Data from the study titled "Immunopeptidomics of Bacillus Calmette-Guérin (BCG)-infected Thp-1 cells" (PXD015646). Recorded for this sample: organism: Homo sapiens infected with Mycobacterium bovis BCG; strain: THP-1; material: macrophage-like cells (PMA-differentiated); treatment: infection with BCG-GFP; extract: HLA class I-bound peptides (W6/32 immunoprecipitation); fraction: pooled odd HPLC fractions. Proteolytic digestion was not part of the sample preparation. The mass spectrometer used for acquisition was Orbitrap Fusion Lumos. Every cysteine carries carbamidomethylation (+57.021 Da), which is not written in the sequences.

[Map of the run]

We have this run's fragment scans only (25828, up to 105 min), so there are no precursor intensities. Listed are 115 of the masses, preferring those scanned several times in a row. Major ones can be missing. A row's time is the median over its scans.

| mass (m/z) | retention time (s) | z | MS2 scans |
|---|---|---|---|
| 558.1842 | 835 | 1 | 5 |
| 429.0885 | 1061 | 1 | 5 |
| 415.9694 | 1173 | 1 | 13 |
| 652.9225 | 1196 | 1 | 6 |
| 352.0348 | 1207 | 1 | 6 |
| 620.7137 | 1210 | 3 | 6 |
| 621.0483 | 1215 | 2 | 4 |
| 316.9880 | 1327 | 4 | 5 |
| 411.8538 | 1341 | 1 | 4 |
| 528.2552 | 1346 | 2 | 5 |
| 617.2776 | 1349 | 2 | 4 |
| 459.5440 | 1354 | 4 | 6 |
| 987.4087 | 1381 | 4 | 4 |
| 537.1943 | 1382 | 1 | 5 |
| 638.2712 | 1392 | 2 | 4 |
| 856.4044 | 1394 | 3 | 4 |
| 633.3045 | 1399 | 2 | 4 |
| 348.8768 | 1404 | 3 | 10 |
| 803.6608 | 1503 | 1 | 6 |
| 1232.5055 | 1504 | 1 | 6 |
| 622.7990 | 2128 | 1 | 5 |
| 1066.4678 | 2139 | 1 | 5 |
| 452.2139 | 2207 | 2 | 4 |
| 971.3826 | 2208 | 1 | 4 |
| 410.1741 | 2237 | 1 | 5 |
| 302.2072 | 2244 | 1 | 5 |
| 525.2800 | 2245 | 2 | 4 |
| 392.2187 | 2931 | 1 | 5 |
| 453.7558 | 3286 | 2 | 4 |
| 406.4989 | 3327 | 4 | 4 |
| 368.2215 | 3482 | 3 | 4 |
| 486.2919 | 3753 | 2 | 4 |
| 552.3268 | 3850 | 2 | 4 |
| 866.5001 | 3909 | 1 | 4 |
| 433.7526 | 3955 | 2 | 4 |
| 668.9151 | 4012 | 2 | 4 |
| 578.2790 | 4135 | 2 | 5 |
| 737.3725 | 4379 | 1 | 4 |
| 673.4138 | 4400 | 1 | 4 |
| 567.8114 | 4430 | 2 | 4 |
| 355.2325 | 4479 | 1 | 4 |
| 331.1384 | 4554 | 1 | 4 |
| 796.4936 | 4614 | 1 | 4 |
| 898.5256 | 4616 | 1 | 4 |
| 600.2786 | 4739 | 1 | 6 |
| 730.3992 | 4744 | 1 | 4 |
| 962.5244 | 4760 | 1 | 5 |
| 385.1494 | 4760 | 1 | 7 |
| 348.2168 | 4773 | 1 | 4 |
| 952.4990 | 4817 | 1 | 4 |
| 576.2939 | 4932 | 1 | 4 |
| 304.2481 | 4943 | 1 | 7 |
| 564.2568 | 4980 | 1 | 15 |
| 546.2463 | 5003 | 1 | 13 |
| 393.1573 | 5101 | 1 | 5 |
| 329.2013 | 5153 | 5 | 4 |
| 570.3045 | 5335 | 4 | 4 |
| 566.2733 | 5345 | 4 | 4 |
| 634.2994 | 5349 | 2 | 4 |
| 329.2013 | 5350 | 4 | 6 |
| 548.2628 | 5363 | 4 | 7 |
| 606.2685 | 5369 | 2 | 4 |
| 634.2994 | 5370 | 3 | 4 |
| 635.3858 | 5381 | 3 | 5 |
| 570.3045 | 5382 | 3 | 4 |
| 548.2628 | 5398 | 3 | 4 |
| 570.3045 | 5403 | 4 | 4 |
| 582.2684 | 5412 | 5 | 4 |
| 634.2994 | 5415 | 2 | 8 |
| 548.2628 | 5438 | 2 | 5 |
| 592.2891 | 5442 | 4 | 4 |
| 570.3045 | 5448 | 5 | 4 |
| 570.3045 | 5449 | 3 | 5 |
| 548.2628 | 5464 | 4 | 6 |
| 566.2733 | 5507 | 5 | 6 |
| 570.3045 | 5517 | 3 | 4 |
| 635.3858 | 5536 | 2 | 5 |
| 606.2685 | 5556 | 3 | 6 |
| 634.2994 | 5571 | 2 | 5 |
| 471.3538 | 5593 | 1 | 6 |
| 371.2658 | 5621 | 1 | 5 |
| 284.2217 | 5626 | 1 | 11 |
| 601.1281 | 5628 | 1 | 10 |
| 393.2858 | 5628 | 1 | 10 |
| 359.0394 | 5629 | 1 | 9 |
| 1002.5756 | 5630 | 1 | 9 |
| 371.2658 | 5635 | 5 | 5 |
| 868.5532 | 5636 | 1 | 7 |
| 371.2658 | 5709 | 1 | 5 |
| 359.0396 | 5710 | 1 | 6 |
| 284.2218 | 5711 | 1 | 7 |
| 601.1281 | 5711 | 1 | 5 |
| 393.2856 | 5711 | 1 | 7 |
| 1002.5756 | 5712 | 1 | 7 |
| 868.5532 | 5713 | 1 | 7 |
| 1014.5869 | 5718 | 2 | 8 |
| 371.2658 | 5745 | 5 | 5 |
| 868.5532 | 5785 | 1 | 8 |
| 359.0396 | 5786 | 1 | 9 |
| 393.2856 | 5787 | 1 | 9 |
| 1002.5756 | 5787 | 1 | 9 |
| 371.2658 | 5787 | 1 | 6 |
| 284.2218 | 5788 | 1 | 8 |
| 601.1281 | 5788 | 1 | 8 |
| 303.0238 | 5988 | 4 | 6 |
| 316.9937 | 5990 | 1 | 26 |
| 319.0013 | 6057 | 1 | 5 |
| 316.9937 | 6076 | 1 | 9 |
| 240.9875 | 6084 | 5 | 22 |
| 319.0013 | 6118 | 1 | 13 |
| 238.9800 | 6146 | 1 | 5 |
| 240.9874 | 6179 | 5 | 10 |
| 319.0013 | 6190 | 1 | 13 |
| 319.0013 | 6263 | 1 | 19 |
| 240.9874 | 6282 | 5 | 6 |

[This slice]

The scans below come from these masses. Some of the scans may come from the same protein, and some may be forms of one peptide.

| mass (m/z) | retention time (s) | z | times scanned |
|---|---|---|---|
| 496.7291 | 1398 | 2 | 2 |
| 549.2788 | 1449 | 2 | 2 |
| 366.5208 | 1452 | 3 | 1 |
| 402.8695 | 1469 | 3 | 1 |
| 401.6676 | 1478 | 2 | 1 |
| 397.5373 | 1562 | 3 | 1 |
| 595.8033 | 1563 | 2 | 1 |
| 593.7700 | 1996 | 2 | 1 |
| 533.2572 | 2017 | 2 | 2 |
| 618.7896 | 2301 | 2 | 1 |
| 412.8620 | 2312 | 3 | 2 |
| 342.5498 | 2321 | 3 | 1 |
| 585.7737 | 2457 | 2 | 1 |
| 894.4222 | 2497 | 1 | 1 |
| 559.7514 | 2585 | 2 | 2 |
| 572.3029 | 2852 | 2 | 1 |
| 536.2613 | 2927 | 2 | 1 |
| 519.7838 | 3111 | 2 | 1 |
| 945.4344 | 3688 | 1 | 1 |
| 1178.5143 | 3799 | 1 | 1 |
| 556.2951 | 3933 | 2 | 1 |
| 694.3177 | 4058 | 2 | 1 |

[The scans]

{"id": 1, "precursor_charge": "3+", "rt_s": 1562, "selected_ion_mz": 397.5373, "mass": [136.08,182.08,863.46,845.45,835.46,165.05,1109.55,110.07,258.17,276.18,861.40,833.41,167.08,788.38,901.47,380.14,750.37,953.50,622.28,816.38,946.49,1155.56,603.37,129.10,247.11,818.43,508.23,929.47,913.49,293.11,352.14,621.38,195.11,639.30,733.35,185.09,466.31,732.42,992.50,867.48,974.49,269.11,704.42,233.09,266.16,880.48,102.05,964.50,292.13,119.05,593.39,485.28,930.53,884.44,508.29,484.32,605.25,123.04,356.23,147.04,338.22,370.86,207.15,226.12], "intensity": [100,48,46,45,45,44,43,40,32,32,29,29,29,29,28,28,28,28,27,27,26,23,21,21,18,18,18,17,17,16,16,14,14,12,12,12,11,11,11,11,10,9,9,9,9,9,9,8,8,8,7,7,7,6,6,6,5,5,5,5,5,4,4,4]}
Ion assignments: [(182.08, "y_1"), (930.53, "y_7"), (292.13, "y_2-H2O"), (293.11, "y_2-NH3"), (913.49, "y_7-NH3"), (380.14, "b_3-H2O"), (508.23, "b_4-H2O"), (622.28, "b_5-H2O"), (750.37, "b_6-H2O"), (863.46, "b_7-H2O"), (992.50, "b_8-NH3"), (102.05, "a_1"), (233.09, "a_2"), (356.23, "internal NKL"), (484.32, "internal KNKL"), (110.07, "Imm-H"), (136.08, "Imm-Y")]
Assignment: EMHKNKLQY, probable
Protein: DNA-dependent protein kinase catalytic subunit (PRKDC, P78527, Homo sapiens)

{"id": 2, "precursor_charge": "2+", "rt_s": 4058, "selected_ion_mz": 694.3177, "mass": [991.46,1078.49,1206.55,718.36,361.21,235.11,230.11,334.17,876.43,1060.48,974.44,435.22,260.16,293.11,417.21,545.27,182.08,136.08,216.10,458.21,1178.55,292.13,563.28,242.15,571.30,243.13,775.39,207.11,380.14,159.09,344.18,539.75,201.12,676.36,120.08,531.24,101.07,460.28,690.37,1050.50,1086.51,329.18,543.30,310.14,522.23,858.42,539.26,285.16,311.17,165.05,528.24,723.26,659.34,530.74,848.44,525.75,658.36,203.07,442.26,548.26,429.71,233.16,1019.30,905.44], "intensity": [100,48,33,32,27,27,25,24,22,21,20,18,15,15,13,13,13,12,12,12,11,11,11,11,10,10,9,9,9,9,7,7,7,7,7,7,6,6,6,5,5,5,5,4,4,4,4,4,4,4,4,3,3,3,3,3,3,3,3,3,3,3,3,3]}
Ion assignments: [(182.08, "y_1"), (310.14, "y_2"), (1086.51, "y_9"), (458.21, "b_3"), (571.30, "b_4"), (718.36, "b_5"), (775.39, "b_6"), (876.43, "b_7"), (991.46, "b_8"), (1078.49, "b_9"), (539.75, "b_9++"), (1206.55, "b_10"), (292.13, "y_2-H2O"), (293.11, "y_2-NH3"), (380.14, "y_3-NH3"), (858.42, "b_7-H2O"), (429.71, "b_7-H2O++"), (974.44, "b_8-NH3"), (1060.48, "b_9-H2O"), (530.74, "b_9-H2O++"), (531.24, "b_9-NH3++"), (543.30, "a_4"), (690.37, "a_5"), (848.44, "a_7"), (1050.50, "a_9"), (1178.55, "a_10"), (203.07, "internal DS"), (216.10, "internal SQ"), (101.07, "Imm-Q"), (120.08, "Imm-F"), (136.08, "Imm-Y"), (159.09, "Imm-W")]
Assignment: WDRIFGTDSQY, confident
Protein: Methylsterol monooxygenase 1 (MSMO1, Q15800, Homo sapiens)

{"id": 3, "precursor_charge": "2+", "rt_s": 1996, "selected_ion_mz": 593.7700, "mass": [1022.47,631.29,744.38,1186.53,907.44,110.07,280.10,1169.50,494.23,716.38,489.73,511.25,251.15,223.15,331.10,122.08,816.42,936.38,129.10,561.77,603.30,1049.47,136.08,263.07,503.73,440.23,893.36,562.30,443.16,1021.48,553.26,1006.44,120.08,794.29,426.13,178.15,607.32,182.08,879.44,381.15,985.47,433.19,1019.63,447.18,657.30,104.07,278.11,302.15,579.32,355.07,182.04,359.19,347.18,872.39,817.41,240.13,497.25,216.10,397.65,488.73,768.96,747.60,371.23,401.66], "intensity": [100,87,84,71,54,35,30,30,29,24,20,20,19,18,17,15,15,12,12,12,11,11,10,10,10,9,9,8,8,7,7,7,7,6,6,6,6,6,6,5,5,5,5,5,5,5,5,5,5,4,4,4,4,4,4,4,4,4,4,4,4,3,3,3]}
Ion assignments: [(280.10, "y_2"), (443.16, "y_3"), (936.38, "y_7"), (1049.47, "y_8"), (251.15, "b_2"), (494.23, "b_4"), (631.29, "b_5"), (744.38, "b_6"), (907.44, "b_7"), (1021.48, "b_8"), (511.25, "b_8++"), (216.10, "y_2-CH4SO"), (263.07, "y_2-NH3"), (426.13, "y_3-NH3"), (872.39, "y_7-CH4SO"), (985.47, "y_8-CH4SO"), (347.18, "b_3-H2O"), (223.15, "a_2"), (603.30, "a_5"), (716.38, "a_6"), (879.44, "a_7"), (561.77, "prec-CH4SO++"), (1186.53, "prec"), (278.11, "internal YN"), (381.15, "internal NEH"), (110.07, "Imm-H"), (136.08, "Imm-Y")]
Assignment: HLNEHLYNM[+15.9949], confident
Protein: Calpain small subunit 1 (CAPNS1, P04632, Homo sapiens)

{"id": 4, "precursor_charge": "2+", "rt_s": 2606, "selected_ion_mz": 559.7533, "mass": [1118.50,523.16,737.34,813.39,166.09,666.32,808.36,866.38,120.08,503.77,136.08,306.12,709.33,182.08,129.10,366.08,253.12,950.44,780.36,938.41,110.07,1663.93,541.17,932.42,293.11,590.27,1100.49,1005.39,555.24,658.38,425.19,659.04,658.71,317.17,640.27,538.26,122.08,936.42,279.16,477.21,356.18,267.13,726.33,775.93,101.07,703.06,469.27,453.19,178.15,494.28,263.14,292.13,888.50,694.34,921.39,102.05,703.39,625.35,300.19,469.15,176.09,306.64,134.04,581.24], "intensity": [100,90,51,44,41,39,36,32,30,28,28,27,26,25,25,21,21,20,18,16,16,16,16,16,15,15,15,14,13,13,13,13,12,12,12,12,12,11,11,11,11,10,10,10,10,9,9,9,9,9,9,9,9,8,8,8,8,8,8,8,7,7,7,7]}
Ion assignments: [(166.09, "y_1"), (253.12, "y_2"), (538.26, "y_4"), (666.32, "y_5"), (813.39, "y_6"), (950.44, "y_7"), (306.12, "b_3"), (453.19, "b_4"), (581.24, "b_5"), (866.38, "b_7"), (477.21, "b_8++"), (425.19, "a_4"), (1118.50, "prec"), (101.07, "Imm-Q"), (102.05, "Imm-E"), (110.07, "Imm-H"), (120.08, "Imm-F")]
Assignment: [-17.0265]-QGHFQERSF, confident
Protein: DENN domain-containing protein 2D (DENND2D, Q9H6A0, Homo sapiens)

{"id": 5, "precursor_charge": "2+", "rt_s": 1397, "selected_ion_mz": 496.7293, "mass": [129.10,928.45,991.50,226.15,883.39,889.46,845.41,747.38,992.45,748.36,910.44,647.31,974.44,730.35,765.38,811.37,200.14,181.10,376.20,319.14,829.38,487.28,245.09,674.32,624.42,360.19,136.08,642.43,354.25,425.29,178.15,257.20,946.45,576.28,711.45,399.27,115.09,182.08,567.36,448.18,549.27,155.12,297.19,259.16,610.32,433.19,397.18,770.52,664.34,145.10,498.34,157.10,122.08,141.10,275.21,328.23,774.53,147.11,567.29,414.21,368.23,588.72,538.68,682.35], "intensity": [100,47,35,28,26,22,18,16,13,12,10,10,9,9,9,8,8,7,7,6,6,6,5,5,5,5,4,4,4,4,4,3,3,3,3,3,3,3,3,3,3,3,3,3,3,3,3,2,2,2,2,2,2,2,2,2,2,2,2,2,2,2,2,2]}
Ion assignments: [(182.08, "y_1"), (319.14, "y_2"), (448.18, "y_3"), (576.28, "y_4"), (647.31, "y_5"), (748.36, "y_6"), (845.41, "y_7"), (245.09, "b_2"), (674.32, "b_6"), (811.37, "b_7"), (730.35, "y_6-H2O"), (414.21, "y_7-H2O++"), (181.10, "b_2-CH4SO"), (610.32, "b_6-CH4SO"), (747.38, "b_7-CH4SO"), (397.18, "b_7-H2O++"), (992.45, "prec"), (136.08, "Imm-Y")]
Assignment: M[+15.9949]PTAKEHY, confident
Protein: Ankyrin repeat domain-containing protein 17 (ANKRD17, O75179, Homo sapiens)

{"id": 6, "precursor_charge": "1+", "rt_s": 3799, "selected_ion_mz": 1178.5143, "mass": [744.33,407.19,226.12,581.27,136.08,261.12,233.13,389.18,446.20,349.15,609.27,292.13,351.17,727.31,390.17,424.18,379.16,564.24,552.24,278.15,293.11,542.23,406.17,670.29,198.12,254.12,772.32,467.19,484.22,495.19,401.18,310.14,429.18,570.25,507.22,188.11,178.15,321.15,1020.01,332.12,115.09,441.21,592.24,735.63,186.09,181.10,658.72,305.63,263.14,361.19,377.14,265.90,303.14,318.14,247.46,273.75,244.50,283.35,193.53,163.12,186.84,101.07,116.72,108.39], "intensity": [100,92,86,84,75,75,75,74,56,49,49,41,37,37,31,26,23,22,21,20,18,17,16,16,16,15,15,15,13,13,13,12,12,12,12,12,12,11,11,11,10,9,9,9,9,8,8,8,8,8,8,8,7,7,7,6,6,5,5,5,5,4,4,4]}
Ion assignments: [(310.14, "y_2"), (407.19, "y_3"), (570.25, "y_4"), (261.12, "b_2"), (424.18, "b_3"), (552.24, "b_4"), (609.27, "b_5"), (772.32, "b_6"), (292.13, "y_2-H2O"), (389.18, "y_3-H2O"), (592.24, "b_5-NH3"), (233.13, "a_2"), (581.27, "a_5"), (744.33, "a_6"), (318.14, "internal GYP"), (349.15, "internal YQG"), (446.20, "internal PYQG"), (101.07, "Imm-Q"), (136.08, "Imm-Y")]
Assignment: YPYQGYPQY, confident
Protein: Cysteine-rich and transmembrane domain-containing protein 1 (CYSTM1, Q9H1C7, Homo sapiens)

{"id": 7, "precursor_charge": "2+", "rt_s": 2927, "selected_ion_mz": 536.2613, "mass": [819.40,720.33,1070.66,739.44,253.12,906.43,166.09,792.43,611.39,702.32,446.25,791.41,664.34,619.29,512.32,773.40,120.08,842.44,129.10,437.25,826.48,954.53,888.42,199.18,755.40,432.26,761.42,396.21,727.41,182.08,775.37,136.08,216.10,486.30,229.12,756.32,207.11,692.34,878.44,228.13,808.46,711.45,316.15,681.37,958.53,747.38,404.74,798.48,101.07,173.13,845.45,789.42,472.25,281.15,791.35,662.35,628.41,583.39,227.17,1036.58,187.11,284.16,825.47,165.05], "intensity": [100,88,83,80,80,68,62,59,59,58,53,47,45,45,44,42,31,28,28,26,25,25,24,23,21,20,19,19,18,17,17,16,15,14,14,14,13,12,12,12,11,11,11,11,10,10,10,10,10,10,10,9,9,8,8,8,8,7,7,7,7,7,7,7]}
Ion assignments: [(166.09, "y_1"), (253.12, "y_2"), (472.25, "b_4"), (619.29, "b_5"), (720.33, "b_6"), (819.40, "b_7"), (906.43, "b_8"), (702.32, "b_6-H2O"), (755.40, "b_7-CH4SO"), (842.44, "b_8-CH4SO"), (888.42, "b_8-H2O"), (692.34, "a_6"), (878.44, "a_8"), (120.08, "Imm-F")]
Assignment: TDRVM[+15.9949]TVSF, confident
Protein: Histone deacetylase 1 (HDAC1, Q13547, Homo sapiens) (or a close relative)

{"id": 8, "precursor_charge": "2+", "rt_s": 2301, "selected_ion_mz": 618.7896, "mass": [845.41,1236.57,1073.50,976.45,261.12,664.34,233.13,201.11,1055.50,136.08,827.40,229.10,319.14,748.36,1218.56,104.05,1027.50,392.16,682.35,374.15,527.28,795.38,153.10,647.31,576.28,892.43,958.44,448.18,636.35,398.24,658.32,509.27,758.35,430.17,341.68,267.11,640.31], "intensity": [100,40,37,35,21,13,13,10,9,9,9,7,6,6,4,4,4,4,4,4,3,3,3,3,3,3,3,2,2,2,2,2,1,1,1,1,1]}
Compared with scan 5, the neutral mass is about 244.12 Da heavier. Shared peaks include scan 5's y_2, y_3, y_4, y_5, y_6 and y_7. Shifted by that mass: scan 5's b_7 to 1055.50 (b_9 here).
Ion assignments: [(319.14, "y_2"), (448.18, "y_3"), (576.28, "y_4"), (647.31, "y_5"), (748.36, "y_6"), (845.41, "y_7"), (976.45, "y_8"), (1073.50, "y_9"), (261.12, "b_2"), (392.16, "b_3"), (1055.50, "b_9"), (430.17, "y_3-H2O"), (827.40, "y_7-H2O"), (958.44, "y_8-H2O"), (374.15, "b_3-H2O"), (233.13, "a_2"), (1027.50, "a_9"), (1236.57, "prec"), (201.11, "internal PM-CO"), (229.10, "internal PM"), (267.11, "internal EH"), (398.24, "internal PTAK"), (527.28, "internal PTAKE"), (664.34, "internal PTAKEH"), (104.05, "Imm-M"), (136.08, "Imm-Y")]
Assignment: YPMPTAKEHY, confident
Protein: Ankyrin repeat domain-containing protein 17 (ANKRD17, O75179, Homo sapiens)

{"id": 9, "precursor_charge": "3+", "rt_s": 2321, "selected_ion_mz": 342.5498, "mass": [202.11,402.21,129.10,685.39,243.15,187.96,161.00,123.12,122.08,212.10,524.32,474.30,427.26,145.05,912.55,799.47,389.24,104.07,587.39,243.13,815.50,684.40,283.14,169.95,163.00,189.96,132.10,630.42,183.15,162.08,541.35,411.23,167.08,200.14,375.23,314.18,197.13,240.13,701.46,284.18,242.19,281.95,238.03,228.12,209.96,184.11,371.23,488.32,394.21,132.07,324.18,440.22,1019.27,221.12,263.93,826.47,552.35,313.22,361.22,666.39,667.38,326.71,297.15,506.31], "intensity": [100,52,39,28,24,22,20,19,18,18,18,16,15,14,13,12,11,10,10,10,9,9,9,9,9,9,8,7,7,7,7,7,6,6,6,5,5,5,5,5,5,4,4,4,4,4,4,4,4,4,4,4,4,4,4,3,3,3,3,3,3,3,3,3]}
Ion assignments: [(132.10, "y_1"), (389.24, "y_3"), (630.42, "y_5"), (701.46, "y_6"), (815.50, "y_7"), (912.55, "y_8"), (524.32, "b_5"), (243.13, "y_2-H2O"), (371.23, "y_3-H2O"), (506.31, "b_5-H2O"), (183.15, "a_2")]
Assignment: LPNAKIKEL, probable
Protein: DNA repair protein REV1 (REV1, Q9UBZ9, Homo sapiens)

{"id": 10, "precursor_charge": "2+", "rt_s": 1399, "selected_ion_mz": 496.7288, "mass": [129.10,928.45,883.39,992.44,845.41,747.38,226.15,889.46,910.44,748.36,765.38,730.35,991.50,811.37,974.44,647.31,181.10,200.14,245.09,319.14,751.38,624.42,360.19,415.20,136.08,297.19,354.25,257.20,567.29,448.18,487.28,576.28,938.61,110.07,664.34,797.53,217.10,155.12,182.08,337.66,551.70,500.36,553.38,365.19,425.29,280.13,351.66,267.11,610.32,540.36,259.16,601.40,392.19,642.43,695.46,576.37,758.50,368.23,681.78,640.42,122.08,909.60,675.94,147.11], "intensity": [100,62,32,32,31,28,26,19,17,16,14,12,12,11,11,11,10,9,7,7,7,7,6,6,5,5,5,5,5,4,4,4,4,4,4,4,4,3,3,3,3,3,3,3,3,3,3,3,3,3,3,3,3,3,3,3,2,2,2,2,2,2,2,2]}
Same precursor as scan 5 and at about the same time. The peaks in common include that scan's b_7, y_1, y_2, y_3, y_4, y_5, y_6 and y_7.
Ion assignments: [(182.08, "y_1"), (319.14, "y_2"), (448.18, "y_3"), (576.28, "y_4"), (647.31, "y_5"), (748.36, "y_6"), (845.41, "y_7"), (245.09, "b_2"), (337.66, "b_6++"), (811.37, "b_7"), (280.13, "y_4-NH3++"), (730.35, "y_6-H2O"), (181.10, "b_2-CH4SO"), (610.32, "b_6-CH4SO"), (747.38, "b_7-CH4SO"), (217.10, "a_2"), (992.44, "prec"), (664.34, "internal PTAKEH"), (110.07, "Imm-H"), (136.08, "Imm-Y")]
Assignment: M[+15.9949]PTAKEHY, confident
Protein: Ankyrin repeat domain-containing protein 17 (ANKRD17, O75179, Homo sapiens)

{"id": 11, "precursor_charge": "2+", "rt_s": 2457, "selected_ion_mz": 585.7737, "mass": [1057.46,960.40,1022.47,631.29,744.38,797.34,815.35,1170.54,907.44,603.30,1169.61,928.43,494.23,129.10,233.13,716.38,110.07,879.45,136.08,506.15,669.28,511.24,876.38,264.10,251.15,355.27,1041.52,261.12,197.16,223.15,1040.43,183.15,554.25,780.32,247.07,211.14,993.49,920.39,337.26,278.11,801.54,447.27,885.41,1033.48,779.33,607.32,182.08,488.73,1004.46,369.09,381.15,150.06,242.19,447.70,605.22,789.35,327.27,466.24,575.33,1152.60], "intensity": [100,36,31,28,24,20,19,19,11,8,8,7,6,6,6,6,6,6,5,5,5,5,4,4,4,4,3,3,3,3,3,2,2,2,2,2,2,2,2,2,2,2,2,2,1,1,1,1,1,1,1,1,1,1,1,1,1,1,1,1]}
Relative to scan 3, the neutral mass is about 15.99 Da lighter. The peaks in common include that scan's b_2, b_4, b_5, b_6, b_7 and b_8++. Moved by the same mass: scan 3's y_2 to 264.10, y_7 to 920.39, y_8 to 1033.48.
Ion assignments: [(150.06, "y_1"), (264.10, "y_2"), (920.39, "y_7"), (1033.48, "y_8"), (251.15, "b_2"), (494.23, "b_4"), (631.29, "b_5"), (744.38, "b_6"), (907.44, "b_7"), (511.24, "b_8++"), (247.07, "y_2-NH3"), (1004.46, "b_8-NH3"), (223.15, "a_2"), (466.24, "a_4"), (603.30, "a_5"), (716.38, "a_6"), (879.45, "a_7"), (1170.54, "prec"), (381.15, "internal NEH"), (110.07, "Imm-H"), (136.08, "Imm-Y")]
Assignment: HLNEHLYNM, confident
Protein: Calpain small subunit 1 (CAPNS1, P04632, Homo sapiens)
Likely interfering peptide: IPYQDRESY/2 at m/z 585.77, with y_1 182.08, b_2 211.14, y_4 554.25, y_5 669.28, y_6 797.34, y_7 960.40, y_8 1057.46

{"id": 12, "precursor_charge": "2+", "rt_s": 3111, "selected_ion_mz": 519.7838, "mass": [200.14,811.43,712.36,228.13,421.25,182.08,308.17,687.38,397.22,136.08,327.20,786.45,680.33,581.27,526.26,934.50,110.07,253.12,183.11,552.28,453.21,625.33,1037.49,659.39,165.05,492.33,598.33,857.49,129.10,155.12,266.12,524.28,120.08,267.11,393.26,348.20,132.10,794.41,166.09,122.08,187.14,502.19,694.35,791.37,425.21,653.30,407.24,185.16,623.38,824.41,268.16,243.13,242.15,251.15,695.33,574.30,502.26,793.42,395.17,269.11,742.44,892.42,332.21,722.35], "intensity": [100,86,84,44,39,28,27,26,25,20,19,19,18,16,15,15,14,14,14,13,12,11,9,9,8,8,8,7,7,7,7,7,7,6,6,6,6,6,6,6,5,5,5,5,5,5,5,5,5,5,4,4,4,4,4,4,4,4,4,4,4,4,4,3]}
Ion assignments: [(132.10, "y_1"), (397.22, "y_3"), (526.26, "y_4"), (625.33, "y_5"), (712.36, "y_6"), (811.43, "y_7"), (228.13, "b_2"), (327.20, "b_3"), (242.15, "y_2-H2O"), (243.13, "y_2-NH3"), (694.35, "y_6-H2O"), (695.33, "y_6-NH3"), (793.42, "y_7-H2O"), (794.41, "y_7-NH3"), (200.14, "a_2"), (266.12, "internal HQ"), (267.11, "internal EH"), (395.17, "internal EHQ"), (453.21, "internal SVEH"), (110.07, "Imm-H")]
Assignment: NLVSVEHQL, confident
Protein: Neurotrophin receptor-interacting factor homolog (ZNF274, Q96GC6, Homo sapiens)

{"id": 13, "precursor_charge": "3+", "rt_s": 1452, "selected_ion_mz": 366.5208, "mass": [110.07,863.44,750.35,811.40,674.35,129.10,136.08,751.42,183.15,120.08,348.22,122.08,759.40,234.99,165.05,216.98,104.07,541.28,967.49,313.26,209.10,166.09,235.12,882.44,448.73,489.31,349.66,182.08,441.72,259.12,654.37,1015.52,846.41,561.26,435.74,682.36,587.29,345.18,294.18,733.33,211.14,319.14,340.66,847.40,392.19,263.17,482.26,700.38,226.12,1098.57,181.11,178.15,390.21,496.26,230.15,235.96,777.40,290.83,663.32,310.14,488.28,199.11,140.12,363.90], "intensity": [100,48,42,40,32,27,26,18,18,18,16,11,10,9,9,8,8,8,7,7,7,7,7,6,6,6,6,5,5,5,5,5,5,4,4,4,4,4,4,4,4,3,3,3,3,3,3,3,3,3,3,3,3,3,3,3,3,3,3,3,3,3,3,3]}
Ion assignments: [(182.08, "y_1"), (319.14, "y_2"), (663.32, "y_5"), (750.35, "y_6"), (863.44, "y_7"), (235.12, "b_2"), (390.21, "b_7++"), (733.33, "y_6-NH3"), (846.41, "y_7-NH3"), (110.07, "Imm-H"), (136.08, "Imm-Y")]
Assignment: HPLSTRSHY, confident
Protein: SPRY domain-containing protein 3 (SPRYD3, Q8NCJ5, Homo sapiens)

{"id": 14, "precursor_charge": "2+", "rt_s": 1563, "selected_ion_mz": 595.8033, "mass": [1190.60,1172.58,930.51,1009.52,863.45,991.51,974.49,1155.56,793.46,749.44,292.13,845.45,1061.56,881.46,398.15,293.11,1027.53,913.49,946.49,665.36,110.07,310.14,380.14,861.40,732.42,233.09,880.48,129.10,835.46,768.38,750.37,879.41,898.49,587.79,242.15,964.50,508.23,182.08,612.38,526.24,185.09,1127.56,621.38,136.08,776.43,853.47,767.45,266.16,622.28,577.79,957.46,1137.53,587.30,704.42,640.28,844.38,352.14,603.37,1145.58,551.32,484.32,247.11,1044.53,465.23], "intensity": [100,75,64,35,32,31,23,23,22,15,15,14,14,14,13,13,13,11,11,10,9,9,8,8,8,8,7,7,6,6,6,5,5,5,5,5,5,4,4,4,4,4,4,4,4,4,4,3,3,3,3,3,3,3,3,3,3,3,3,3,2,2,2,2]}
Ion assignments: [(182.08, "y_1"), (310.14, "y_2"), (551.32, "y_4"), (665.36, "y_5"), (793.46, "y_6"), (930.51, "y_7"), (1061.56, "y_8"), (398.15, "b_3"), (526.24, "b_4"), (640.28, "b_5"), (768.38, "b_6"), (881.46, "b_7"), (1009.52, "b_8"), (292.13, "y_2-H2O"), (293.11, "y_2-NH3"), (776.43, "y_6-NH3"), (913.49, "y_7-NH3"), (1044.53, "y_8-NH3"), (380.14, "b_3-H2O"), (508.23, "b_4-H2O"), (622.28, "b_5-H2O"), (750.37, "b_6-H2O"), (863.45, "b_7-H2O"), (991.51, "b_8-H2O"), (233.09, "a_2"), (853.47, "a_7"), (1190.60, "prec"), (242.15, "internal LQ"), (266.16, "internal HK"), (484.32, "internal KNKL"), (110.07, "Imm-H"), (136.08, "Imm-Y")]
Assignment: EMHKNKLQY, confident
Protein: DNA-dependent protein kinase catalytic subunit (PRKDC, P78527, Homo sapiens)

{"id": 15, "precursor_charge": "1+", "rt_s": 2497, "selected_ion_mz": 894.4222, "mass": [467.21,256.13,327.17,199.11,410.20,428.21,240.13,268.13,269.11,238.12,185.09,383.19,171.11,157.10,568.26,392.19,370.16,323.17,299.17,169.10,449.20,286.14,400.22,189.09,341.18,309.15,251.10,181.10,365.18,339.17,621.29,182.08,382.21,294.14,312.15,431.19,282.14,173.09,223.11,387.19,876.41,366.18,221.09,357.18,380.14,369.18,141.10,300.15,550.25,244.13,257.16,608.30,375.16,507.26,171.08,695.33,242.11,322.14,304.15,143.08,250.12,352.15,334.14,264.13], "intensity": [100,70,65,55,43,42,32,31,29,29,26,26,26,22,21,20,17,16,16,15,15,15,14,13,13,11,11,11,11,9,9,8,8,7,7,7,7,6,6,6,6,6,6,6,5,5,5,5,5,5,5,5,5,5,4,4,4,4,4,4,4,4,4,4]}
Ion assignments: [(182.08, "y_1"), (269.11, "y_2"), (370.16, "y_3"), (467.21, "y_4"), (568.26, "y_5"), (185.09, "b_2"), (256.13, "b_3"), (327.17, "b_4"), (428.21, "b_5"), (251.10, "y_2-H2O"), (352.15, "y_3-H2O"), (449.20, "y_4-H2O"), (550.25, "y_5-H2O"), (621.29, "y_6-H2O"), (309.15, "b_4-H2O"), (410.20, "b_5-H2O"), (507.26, "b_6-H2O"), (608.30, "b_7-H2O"), (695.33, "b_8-H2O"), (157.10, "a_2"), (299.17, "a_4"), (400.22, "a_5"), (876.41, "prec-H2O"), (141.10, "internal PA-CO"), (143.08, "internal AA"), (169.10, "internal PA"), (171.08, "internal TS-H2O"), (171.11, "internal TP-CO"), (173.09, "internal AT"), (181.10, "internal TP-H2O"), (189.09, "internal TS"), (199.11, "internal TP"), (240.13, "internal PAA"), (244.13, "internal AAT"), (268.13, "internal PTS-H2O"), (282.14, "internal TPT-H2O"), (286.14, "internal PTS"), (300.15, "internal TPT"), (341.18, "internal PAAT"), (387.19, "internal TPTS")]
Assignment: SPAATPTSY, confident
Protein: Small integral membrane protein 10-like protein 1 (SMIM10L1, P0DMW3, Homo sapiens)

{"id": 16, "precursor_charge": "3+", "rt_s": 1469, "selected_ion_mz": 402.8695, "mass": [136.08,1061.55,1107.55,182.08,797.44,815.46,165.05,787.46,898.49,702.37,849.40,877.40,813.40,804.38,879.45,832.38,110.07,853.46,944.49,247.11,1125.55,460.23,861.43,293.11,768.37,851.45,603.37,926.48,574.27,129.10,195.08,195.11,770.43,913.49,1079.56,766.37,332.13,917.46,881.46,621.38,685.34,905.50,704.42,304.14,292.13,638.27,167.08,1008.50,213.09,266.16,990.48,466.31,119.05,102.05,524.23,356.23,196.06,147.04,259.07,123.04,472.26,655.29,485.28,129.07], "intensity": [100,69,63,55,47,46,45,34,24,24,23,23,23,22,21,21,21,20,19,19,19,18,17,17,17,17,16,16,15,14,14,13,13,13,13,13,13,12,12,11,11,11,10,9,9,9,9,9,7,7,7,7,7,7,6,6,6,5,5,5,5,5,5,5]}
Ion assignments: [(182.08, "y_1"), (292.13, "y_2-H2O"), (293.11, "y_2-NH3"), (913.49, "y_7-NH3"), (213.09, "b_2-CH4SO"), (259.07, "b_2-H2O"), (524.23, "b_4-H2O"), (638.27, "b_5-H2O"), (766.37, "b_6-H2O"), (879.45, "b_7-H2O"), (1008.50, "b_8-NH3"), (102.05, "a_1"), (356.23, "internal NKL"), (110.07, "Imm-H"), (136.08, "Imm-Y")]
Assignment: EM[+15.9949]HKNKLQY, possible
Protein: DNA-dependent protein kinase catalytic subunit (PRKDC, P78527, Homo sapiens), if the peptide is right

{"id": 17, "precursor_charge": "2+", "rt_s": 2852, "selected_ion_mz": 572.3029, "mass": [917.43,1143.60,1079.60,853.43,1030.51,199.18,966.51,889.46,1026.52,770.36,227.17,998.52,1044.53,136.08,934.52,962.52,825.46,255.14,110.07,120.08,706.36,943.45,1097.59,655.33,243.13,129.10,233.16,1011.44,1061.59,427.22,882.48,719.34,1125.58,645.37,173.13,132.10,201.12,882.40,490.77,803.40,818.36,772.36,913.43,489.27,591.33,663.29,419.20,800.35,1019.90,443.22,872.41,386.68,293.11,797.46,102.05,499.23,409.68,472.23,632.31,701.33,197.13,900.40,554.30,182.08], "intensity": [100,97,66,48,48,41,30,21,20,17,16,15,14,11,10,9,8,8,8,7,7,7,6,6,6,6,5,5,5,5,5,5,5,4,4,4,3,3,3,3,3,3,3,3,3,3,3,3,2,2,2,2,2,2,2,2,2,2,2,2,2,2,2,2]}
Ion assignments: [(255.14, "y_2"), (499.23, "y_4"), (655.33, "y_5"), (770.36, "y_6"), (917.43, "y_7"), (1030.51, "y_8"), (227.17, "b_2"), (489.27, "b_4"), (645.37, "b_5"), (889.46, "b_7"), (1026.52, "b_8"), (591.33, "y_5-CH4SO"), (706.36, "y_6-CH4SO"), (853.43, "y_7-CH4SO"), (900.40, "y_7-NH3"), (966.51, "y_8-CH4SO"), (825.46, "b_7-CH4SO"), (962.52, "b_8-CH4SO"), (199.18, "a_2"), (998.52, "a_8"), (1143.60, "prec"), (419.20, "internal FDR"), (110.07, "Imm-H"), (120.08, "Imm-F")]
Assignment: LLFDRPM[+15.9949]HV, confident
Protein: Heterogeneous nuclear ribonucleoprotein M (HNRNPM, P52272, Homo sapiens)
Likely interfering peptide: KLNEM[+15.9949]SYEL/2 at m/z 571.77, with y_1 132.10, b_5 632.31, b_6 719.34, b_7 882.40, b_8 1011.44

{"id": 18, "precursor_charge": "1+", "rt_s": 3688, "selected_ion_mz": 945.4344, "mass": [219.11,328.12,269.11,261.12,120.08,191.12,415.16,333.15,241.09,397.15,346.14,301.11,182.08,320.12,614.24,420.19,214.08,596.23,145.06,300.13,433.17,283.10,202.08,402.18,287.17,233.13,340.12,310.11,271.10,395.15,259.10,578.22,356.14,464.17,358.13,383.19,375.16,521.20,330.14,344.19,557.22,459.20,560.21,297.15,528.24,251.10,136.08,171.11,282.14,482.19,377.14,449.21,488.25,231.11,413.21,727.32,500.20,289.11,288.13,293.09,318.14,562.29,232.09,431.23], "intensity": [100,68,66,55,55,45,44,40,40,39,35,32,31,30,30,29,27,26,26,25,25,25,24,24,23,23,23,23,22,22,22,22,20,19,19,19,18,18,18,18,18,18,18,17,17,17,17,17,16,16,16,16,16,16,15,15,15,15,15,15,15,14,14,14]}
Ion assignments: [(182.08, "y_1"), (269.11, "y_2"), (356.14, "y_3"), (500.20, "y_5"), (557.22, "y_6"), (614.24, "y_7"), (727.32, "y_8"), (219.11, "b_2"), (251.10, "y_2-H2O"), (395.15, "y_4-H2O"), (482.19, "y_5-H2O"), (596.23, "y_7-H2O"), (191.12, "a_2"), (202.08, "internal GGS"), (214.08, "internal SGS-H2O"), (232.09, "internal SGS"), (259.10, "internal GGSG"), (289.11, "internal GSGS"), (120.08, "Imm-F"), (136.08, "Imm-Y")]
Assignment: FAIGGSGSSY, confident
Protein: Proteasome subunit beta type-6 (PSMB6, P28072, Homo sapiens)

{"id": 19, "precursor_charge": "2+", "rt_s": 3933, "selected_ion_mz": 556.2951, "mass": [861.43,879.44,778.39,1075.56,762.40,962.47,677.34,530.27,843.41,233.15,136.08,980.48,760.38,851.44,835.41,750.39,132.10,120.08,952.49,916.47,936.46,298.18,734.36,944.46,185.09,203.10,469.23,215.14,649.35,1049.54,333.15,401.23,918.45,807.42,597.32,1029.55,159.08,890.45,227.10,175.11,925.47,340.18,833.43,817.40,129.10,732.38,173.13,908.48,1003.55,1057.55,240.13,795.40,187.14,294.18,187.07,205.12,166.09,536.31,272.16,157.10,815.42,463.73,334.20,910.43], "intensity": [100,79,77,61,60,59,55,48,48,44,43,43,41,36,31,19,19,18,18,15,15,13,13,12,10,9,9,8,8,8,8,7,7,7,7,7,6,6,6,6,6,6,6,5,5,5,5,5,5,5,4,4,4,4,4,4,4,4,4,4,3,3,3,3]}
Ion assignments: [(132.10, "y_1"), (233.15, "y_2"), (334.20, "y_3"), (401.23, "b_3"), (530.27, "b_4"), (677.34, "b_5"), (778.39, "b_6"), (879.44, "b_7"), (980.48, "b_8"), (215.14, "y_2-H2O"), (760.38, "b_6-H2O"), (861.43, "b_7-H2O"), (962.47, "b_8-H2O"), (649.35, "a_5"), (750.39, "a_6"), (851.44, "a_7"), (952.49, "a_8"), (175.11, "internal TT-CO"), (185.09, "internal TT-H2O"), (203.10, "internal TT"), (120.08, "Imm-F")]
Assignment: RIMEFTTTL, confident
Protein: DNA-dependent protein kinase catalytic subunit (PRKDC, P78527, Homo sapiens)

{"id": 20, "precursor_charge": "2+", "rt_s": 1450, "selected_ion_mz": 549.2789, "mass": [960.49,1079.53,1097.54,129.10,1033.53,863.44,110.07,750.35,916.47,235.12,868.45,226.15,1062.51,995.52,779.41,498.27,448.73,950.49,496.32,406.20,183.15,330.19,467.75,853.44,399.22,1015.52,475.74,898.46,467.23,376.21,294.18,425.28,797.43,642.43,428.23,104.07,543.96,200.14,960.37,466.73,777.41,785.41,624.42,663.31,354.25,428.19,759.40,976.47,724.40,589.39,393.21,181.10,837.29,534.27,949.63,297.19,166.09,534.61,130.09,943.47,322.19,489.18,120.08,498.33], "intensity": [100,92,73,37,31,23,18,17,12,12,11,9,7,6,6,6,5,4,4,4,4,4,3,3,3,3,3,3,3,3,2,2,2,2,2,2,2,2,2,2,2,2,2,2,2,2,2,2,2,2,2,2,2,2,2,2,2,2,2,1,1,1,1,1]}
The same neutral mass as scan 13, at another charge and at about the same time. Shared peaks include that scan's b_2, y_5, y_6 and y_7.
Ion assignments: [(663.31, "y_5"), (750.35, "y_6"), (863.44, "y_7"), (960.49, "y_8"), (235.12, "b_2"), (779.41, "b_7"), (916.47, "b_8"), (330.19, "b_3-H2O"), (898.46, "b_8-H2O"), (1097.54, "prec"), (110.07, "Imm-H")]
Assignment: HPLSTRSHY, confident
Protein: SPRY domain-containing protein 3 (SPRYD3, Q8NCJ5, Homo sapiens)

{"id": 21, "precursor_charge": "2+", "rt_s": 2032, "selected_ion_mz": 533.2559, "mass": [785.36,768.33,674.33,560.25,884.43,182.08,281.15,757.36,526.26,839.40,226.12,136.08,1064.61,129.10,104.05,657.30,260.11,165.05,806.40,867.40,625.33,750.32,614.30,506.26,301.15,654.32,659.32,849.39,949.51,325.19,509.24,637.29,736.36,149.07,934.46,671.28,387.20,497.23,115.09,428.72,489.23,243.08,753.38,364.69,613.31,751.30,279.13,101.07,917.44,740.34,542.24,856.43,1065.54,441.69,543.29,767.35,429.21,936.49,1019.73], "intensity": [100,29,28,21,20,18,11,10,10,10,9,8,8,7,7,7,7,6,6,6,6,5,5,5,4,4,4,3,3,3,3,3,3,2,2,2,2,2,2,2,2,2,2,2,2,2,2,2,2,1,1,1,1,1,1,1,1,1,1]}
Ion assignments: [(182.08, "y_1"), (281.15, "y_2"), (506.26, "y_4"), (806.40, "y_7"), (934.46, "y_8"), (260.11, "b_2"), (560.25, "b_5"), (657.30, "b_6"), (785.36, "b_7"), (884.43, "b_8"), (489.23, "y_4-NH3"), (917.44, "y_8-NH3"), (243.08, "b_2-NH3"), (542.24, "b_5-H2O"), (767.35, "b_7-H2O"), (768.33, "b_7-NH3"), (867.40, "b_8-NH3"), (757.36, "a_7"), (856.43, "a_8"), (226.12, "internal PQ"), (301.15, "internal KGD"), (325.19, "internal PQV"), (429.21, "internal QKGD"), (101.07, "Imm-Q"), (104.05, "Imm-M"), (136.08, "Imm-Y")]
Assignment: MQKGDPQVY, confident
Protein: Eukaryotic translation initiation factor 3 subunit L (EIF3L, Q9Y262, Homo sapiens)

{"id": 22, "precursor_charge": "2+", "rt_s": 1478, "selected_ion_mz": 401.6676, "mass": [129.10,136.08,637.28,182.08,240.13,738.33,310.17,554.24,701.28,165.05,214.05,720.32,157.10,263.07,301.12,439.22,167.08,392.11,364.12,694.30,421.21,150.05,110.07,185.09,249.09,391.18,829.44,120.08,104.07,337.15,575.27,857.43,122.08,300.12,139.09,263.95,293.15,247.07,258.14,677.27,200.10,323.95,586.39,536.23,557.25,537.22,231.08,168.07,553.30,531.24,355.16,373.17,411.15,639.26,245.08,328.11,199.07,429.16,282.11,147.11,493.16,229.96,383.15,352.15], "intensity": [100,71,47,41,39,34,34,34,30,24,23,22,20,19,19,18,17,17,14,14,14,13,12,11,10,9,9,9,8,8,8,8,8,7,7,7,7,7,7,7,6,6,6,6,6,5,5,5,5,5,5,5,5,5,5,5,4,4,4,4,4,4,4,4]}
Ion assignments: no assignments
Assignment: unassigned

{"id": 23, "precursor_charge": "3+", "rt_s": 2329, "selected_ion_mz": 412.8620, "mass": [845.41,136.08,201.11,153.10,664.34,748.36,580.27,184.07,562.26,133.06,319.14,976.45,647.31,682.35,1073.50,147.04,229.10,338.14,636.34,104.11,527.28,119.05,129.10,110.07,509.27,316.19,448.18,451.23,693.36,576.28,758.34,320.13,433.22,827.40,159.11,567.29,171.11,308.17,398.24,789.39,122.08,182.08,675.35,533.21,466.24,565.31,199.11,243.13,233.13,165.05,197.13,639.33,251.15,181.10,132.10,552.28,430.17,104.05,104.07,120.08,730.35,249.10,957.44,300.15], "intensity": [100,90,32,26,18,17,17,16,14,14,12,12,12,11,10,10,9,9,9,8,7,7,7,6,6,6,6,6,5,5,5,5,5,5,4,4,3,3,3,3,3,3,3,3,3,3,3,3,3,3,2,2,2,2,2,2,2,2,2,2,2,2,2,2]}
The same neutral mass as scan 8, in a different charge state and at about the same time. The peaks in common include that scan's y_2, y_3, y_4, y_5, y_6, y_7, y_8 and y_9.
Ion assignments: [(182.08, "y_1"), (319.14, "y_2"), (448.18, "y_3"), (576.28, "y_4"), (647.31, "y_5"), (748.36, "y_6"), (845.41, "y_7"), (976.45, "y_8"), (1073.50, "y_9"), (789.39, "b_7"), (430.17, "y_3-H2O"), (730.35, "y_6-H2O"), (827.40, "y_7-H2O"), (233.13, "a_2"), (171.11, "internal PT-CO"), (181.10, "internal PT-H2O"), (199.11, "internal PT"), (201.11, "internal PM-CO"), (229.10, "internal PM"), (398.24, "internal PTAK"), (466.24, "internal AKEH"), (527.28, "internal PTAKE"), (664.34, "internal PTAKEH"), (104.05, "Imm-M"), (110.07, "Imm-H"), (136.08, "Imm-Y")]
Assignment: YPMPTAKEHY, confident
Protein: Ankyrin repeat domain-containing protein 17 (ANKRD17, O75179, Homo sapiens)

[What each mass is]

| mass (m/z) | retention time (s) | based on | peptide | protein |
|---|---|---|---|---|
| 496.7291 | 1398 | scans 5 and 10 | M[+15.9949]PTAKEHY | ANKRD17 |
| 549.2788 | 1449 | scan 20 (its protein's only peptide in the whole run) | HPLSTRSHY | SPRYD3 (rests on one peptide) |
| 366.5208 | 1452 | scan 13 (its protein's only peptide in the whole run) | HPLSTRSHY | SPRYD3 (rests on one peptide) |
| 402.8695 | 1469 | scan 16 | EM[+15.9949]HKNKLQY (uncertain) | PRKDC, if the peptide is right |
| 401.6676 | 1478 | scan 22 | unknown | - |
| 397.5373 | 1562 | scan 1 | EMHKNKLQY | PRKDC |
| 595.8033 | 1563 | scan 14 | EMHKNKLQY | PRKDC |
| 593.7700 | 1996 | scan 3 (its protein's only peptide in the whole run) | HLNEHLYNM[+15.9949] | CAPNS1 (rests on one peptide) |
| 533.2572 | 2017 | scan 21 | MQKGDPQVY | EIF3L |
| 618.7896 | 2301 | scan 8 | YPMPTAKEHY | ANKRD17 |
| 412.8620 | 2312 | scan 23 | YPMPTAKEHY | ANKRD17 |
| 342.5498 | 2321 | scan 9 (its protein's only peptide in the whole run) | LPNAKIKEL | REV1 (rests on one peptide) |
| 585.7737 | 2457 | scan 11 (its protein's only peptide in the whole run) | HLNEHLYNM | CAPNS1 (rests on one peptide) |
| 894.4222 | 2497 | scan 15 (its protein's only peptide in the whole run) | SPAATPTSY | SMIM10L1 (rests on one peptide) |
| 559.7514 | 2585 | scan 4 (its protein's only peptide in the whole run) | [-17.0265]-QGHFQERSF | DENND2D (rests on one peptide) |
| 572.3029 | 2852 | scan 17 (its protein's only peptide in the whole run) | LLFDRPM[+15.9949]HV | HNRNPM (rests on one peptide) |
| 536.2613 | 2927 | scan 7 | TDRVM[+15.9949]TVSF | HDAC1 (or a close relative) |
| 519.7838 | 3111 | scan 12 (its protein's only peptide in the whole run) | NLVSVEHQL | ZNF274 (rests on one peptide) |
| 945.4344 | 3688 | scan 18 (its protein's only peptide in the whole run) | FAIGGSGSSY | PSMB6 (rests on one peptide) |
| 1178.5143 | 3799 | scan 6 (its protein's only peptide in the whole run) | YPYQGYPQY | CYSTM1 (rests on one peptide) |
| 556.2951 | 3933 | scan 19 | RIMEFTTTL | PRKDC |
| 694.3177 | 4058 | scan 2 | WDRIFGTDSQY | MSMO1 |

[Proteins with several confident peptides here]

- Scans 1, 14 and 19: 2 peptides of DNA-dependent protein kinase catalytic subunit (PRKDC, P78527, Homo sapiens). These scans cover residues 332-340 and 1340-1348 of its 4128 residues. Scan 16 may belong here too.
- Scans 5, 8, 10 and 23: 2 peptides of Ankyrin repeat domain-containing protein 17 (ANKRD17, O75179, Homo sapiens). These scans cover residues 2029-2038 of its 2603 residues.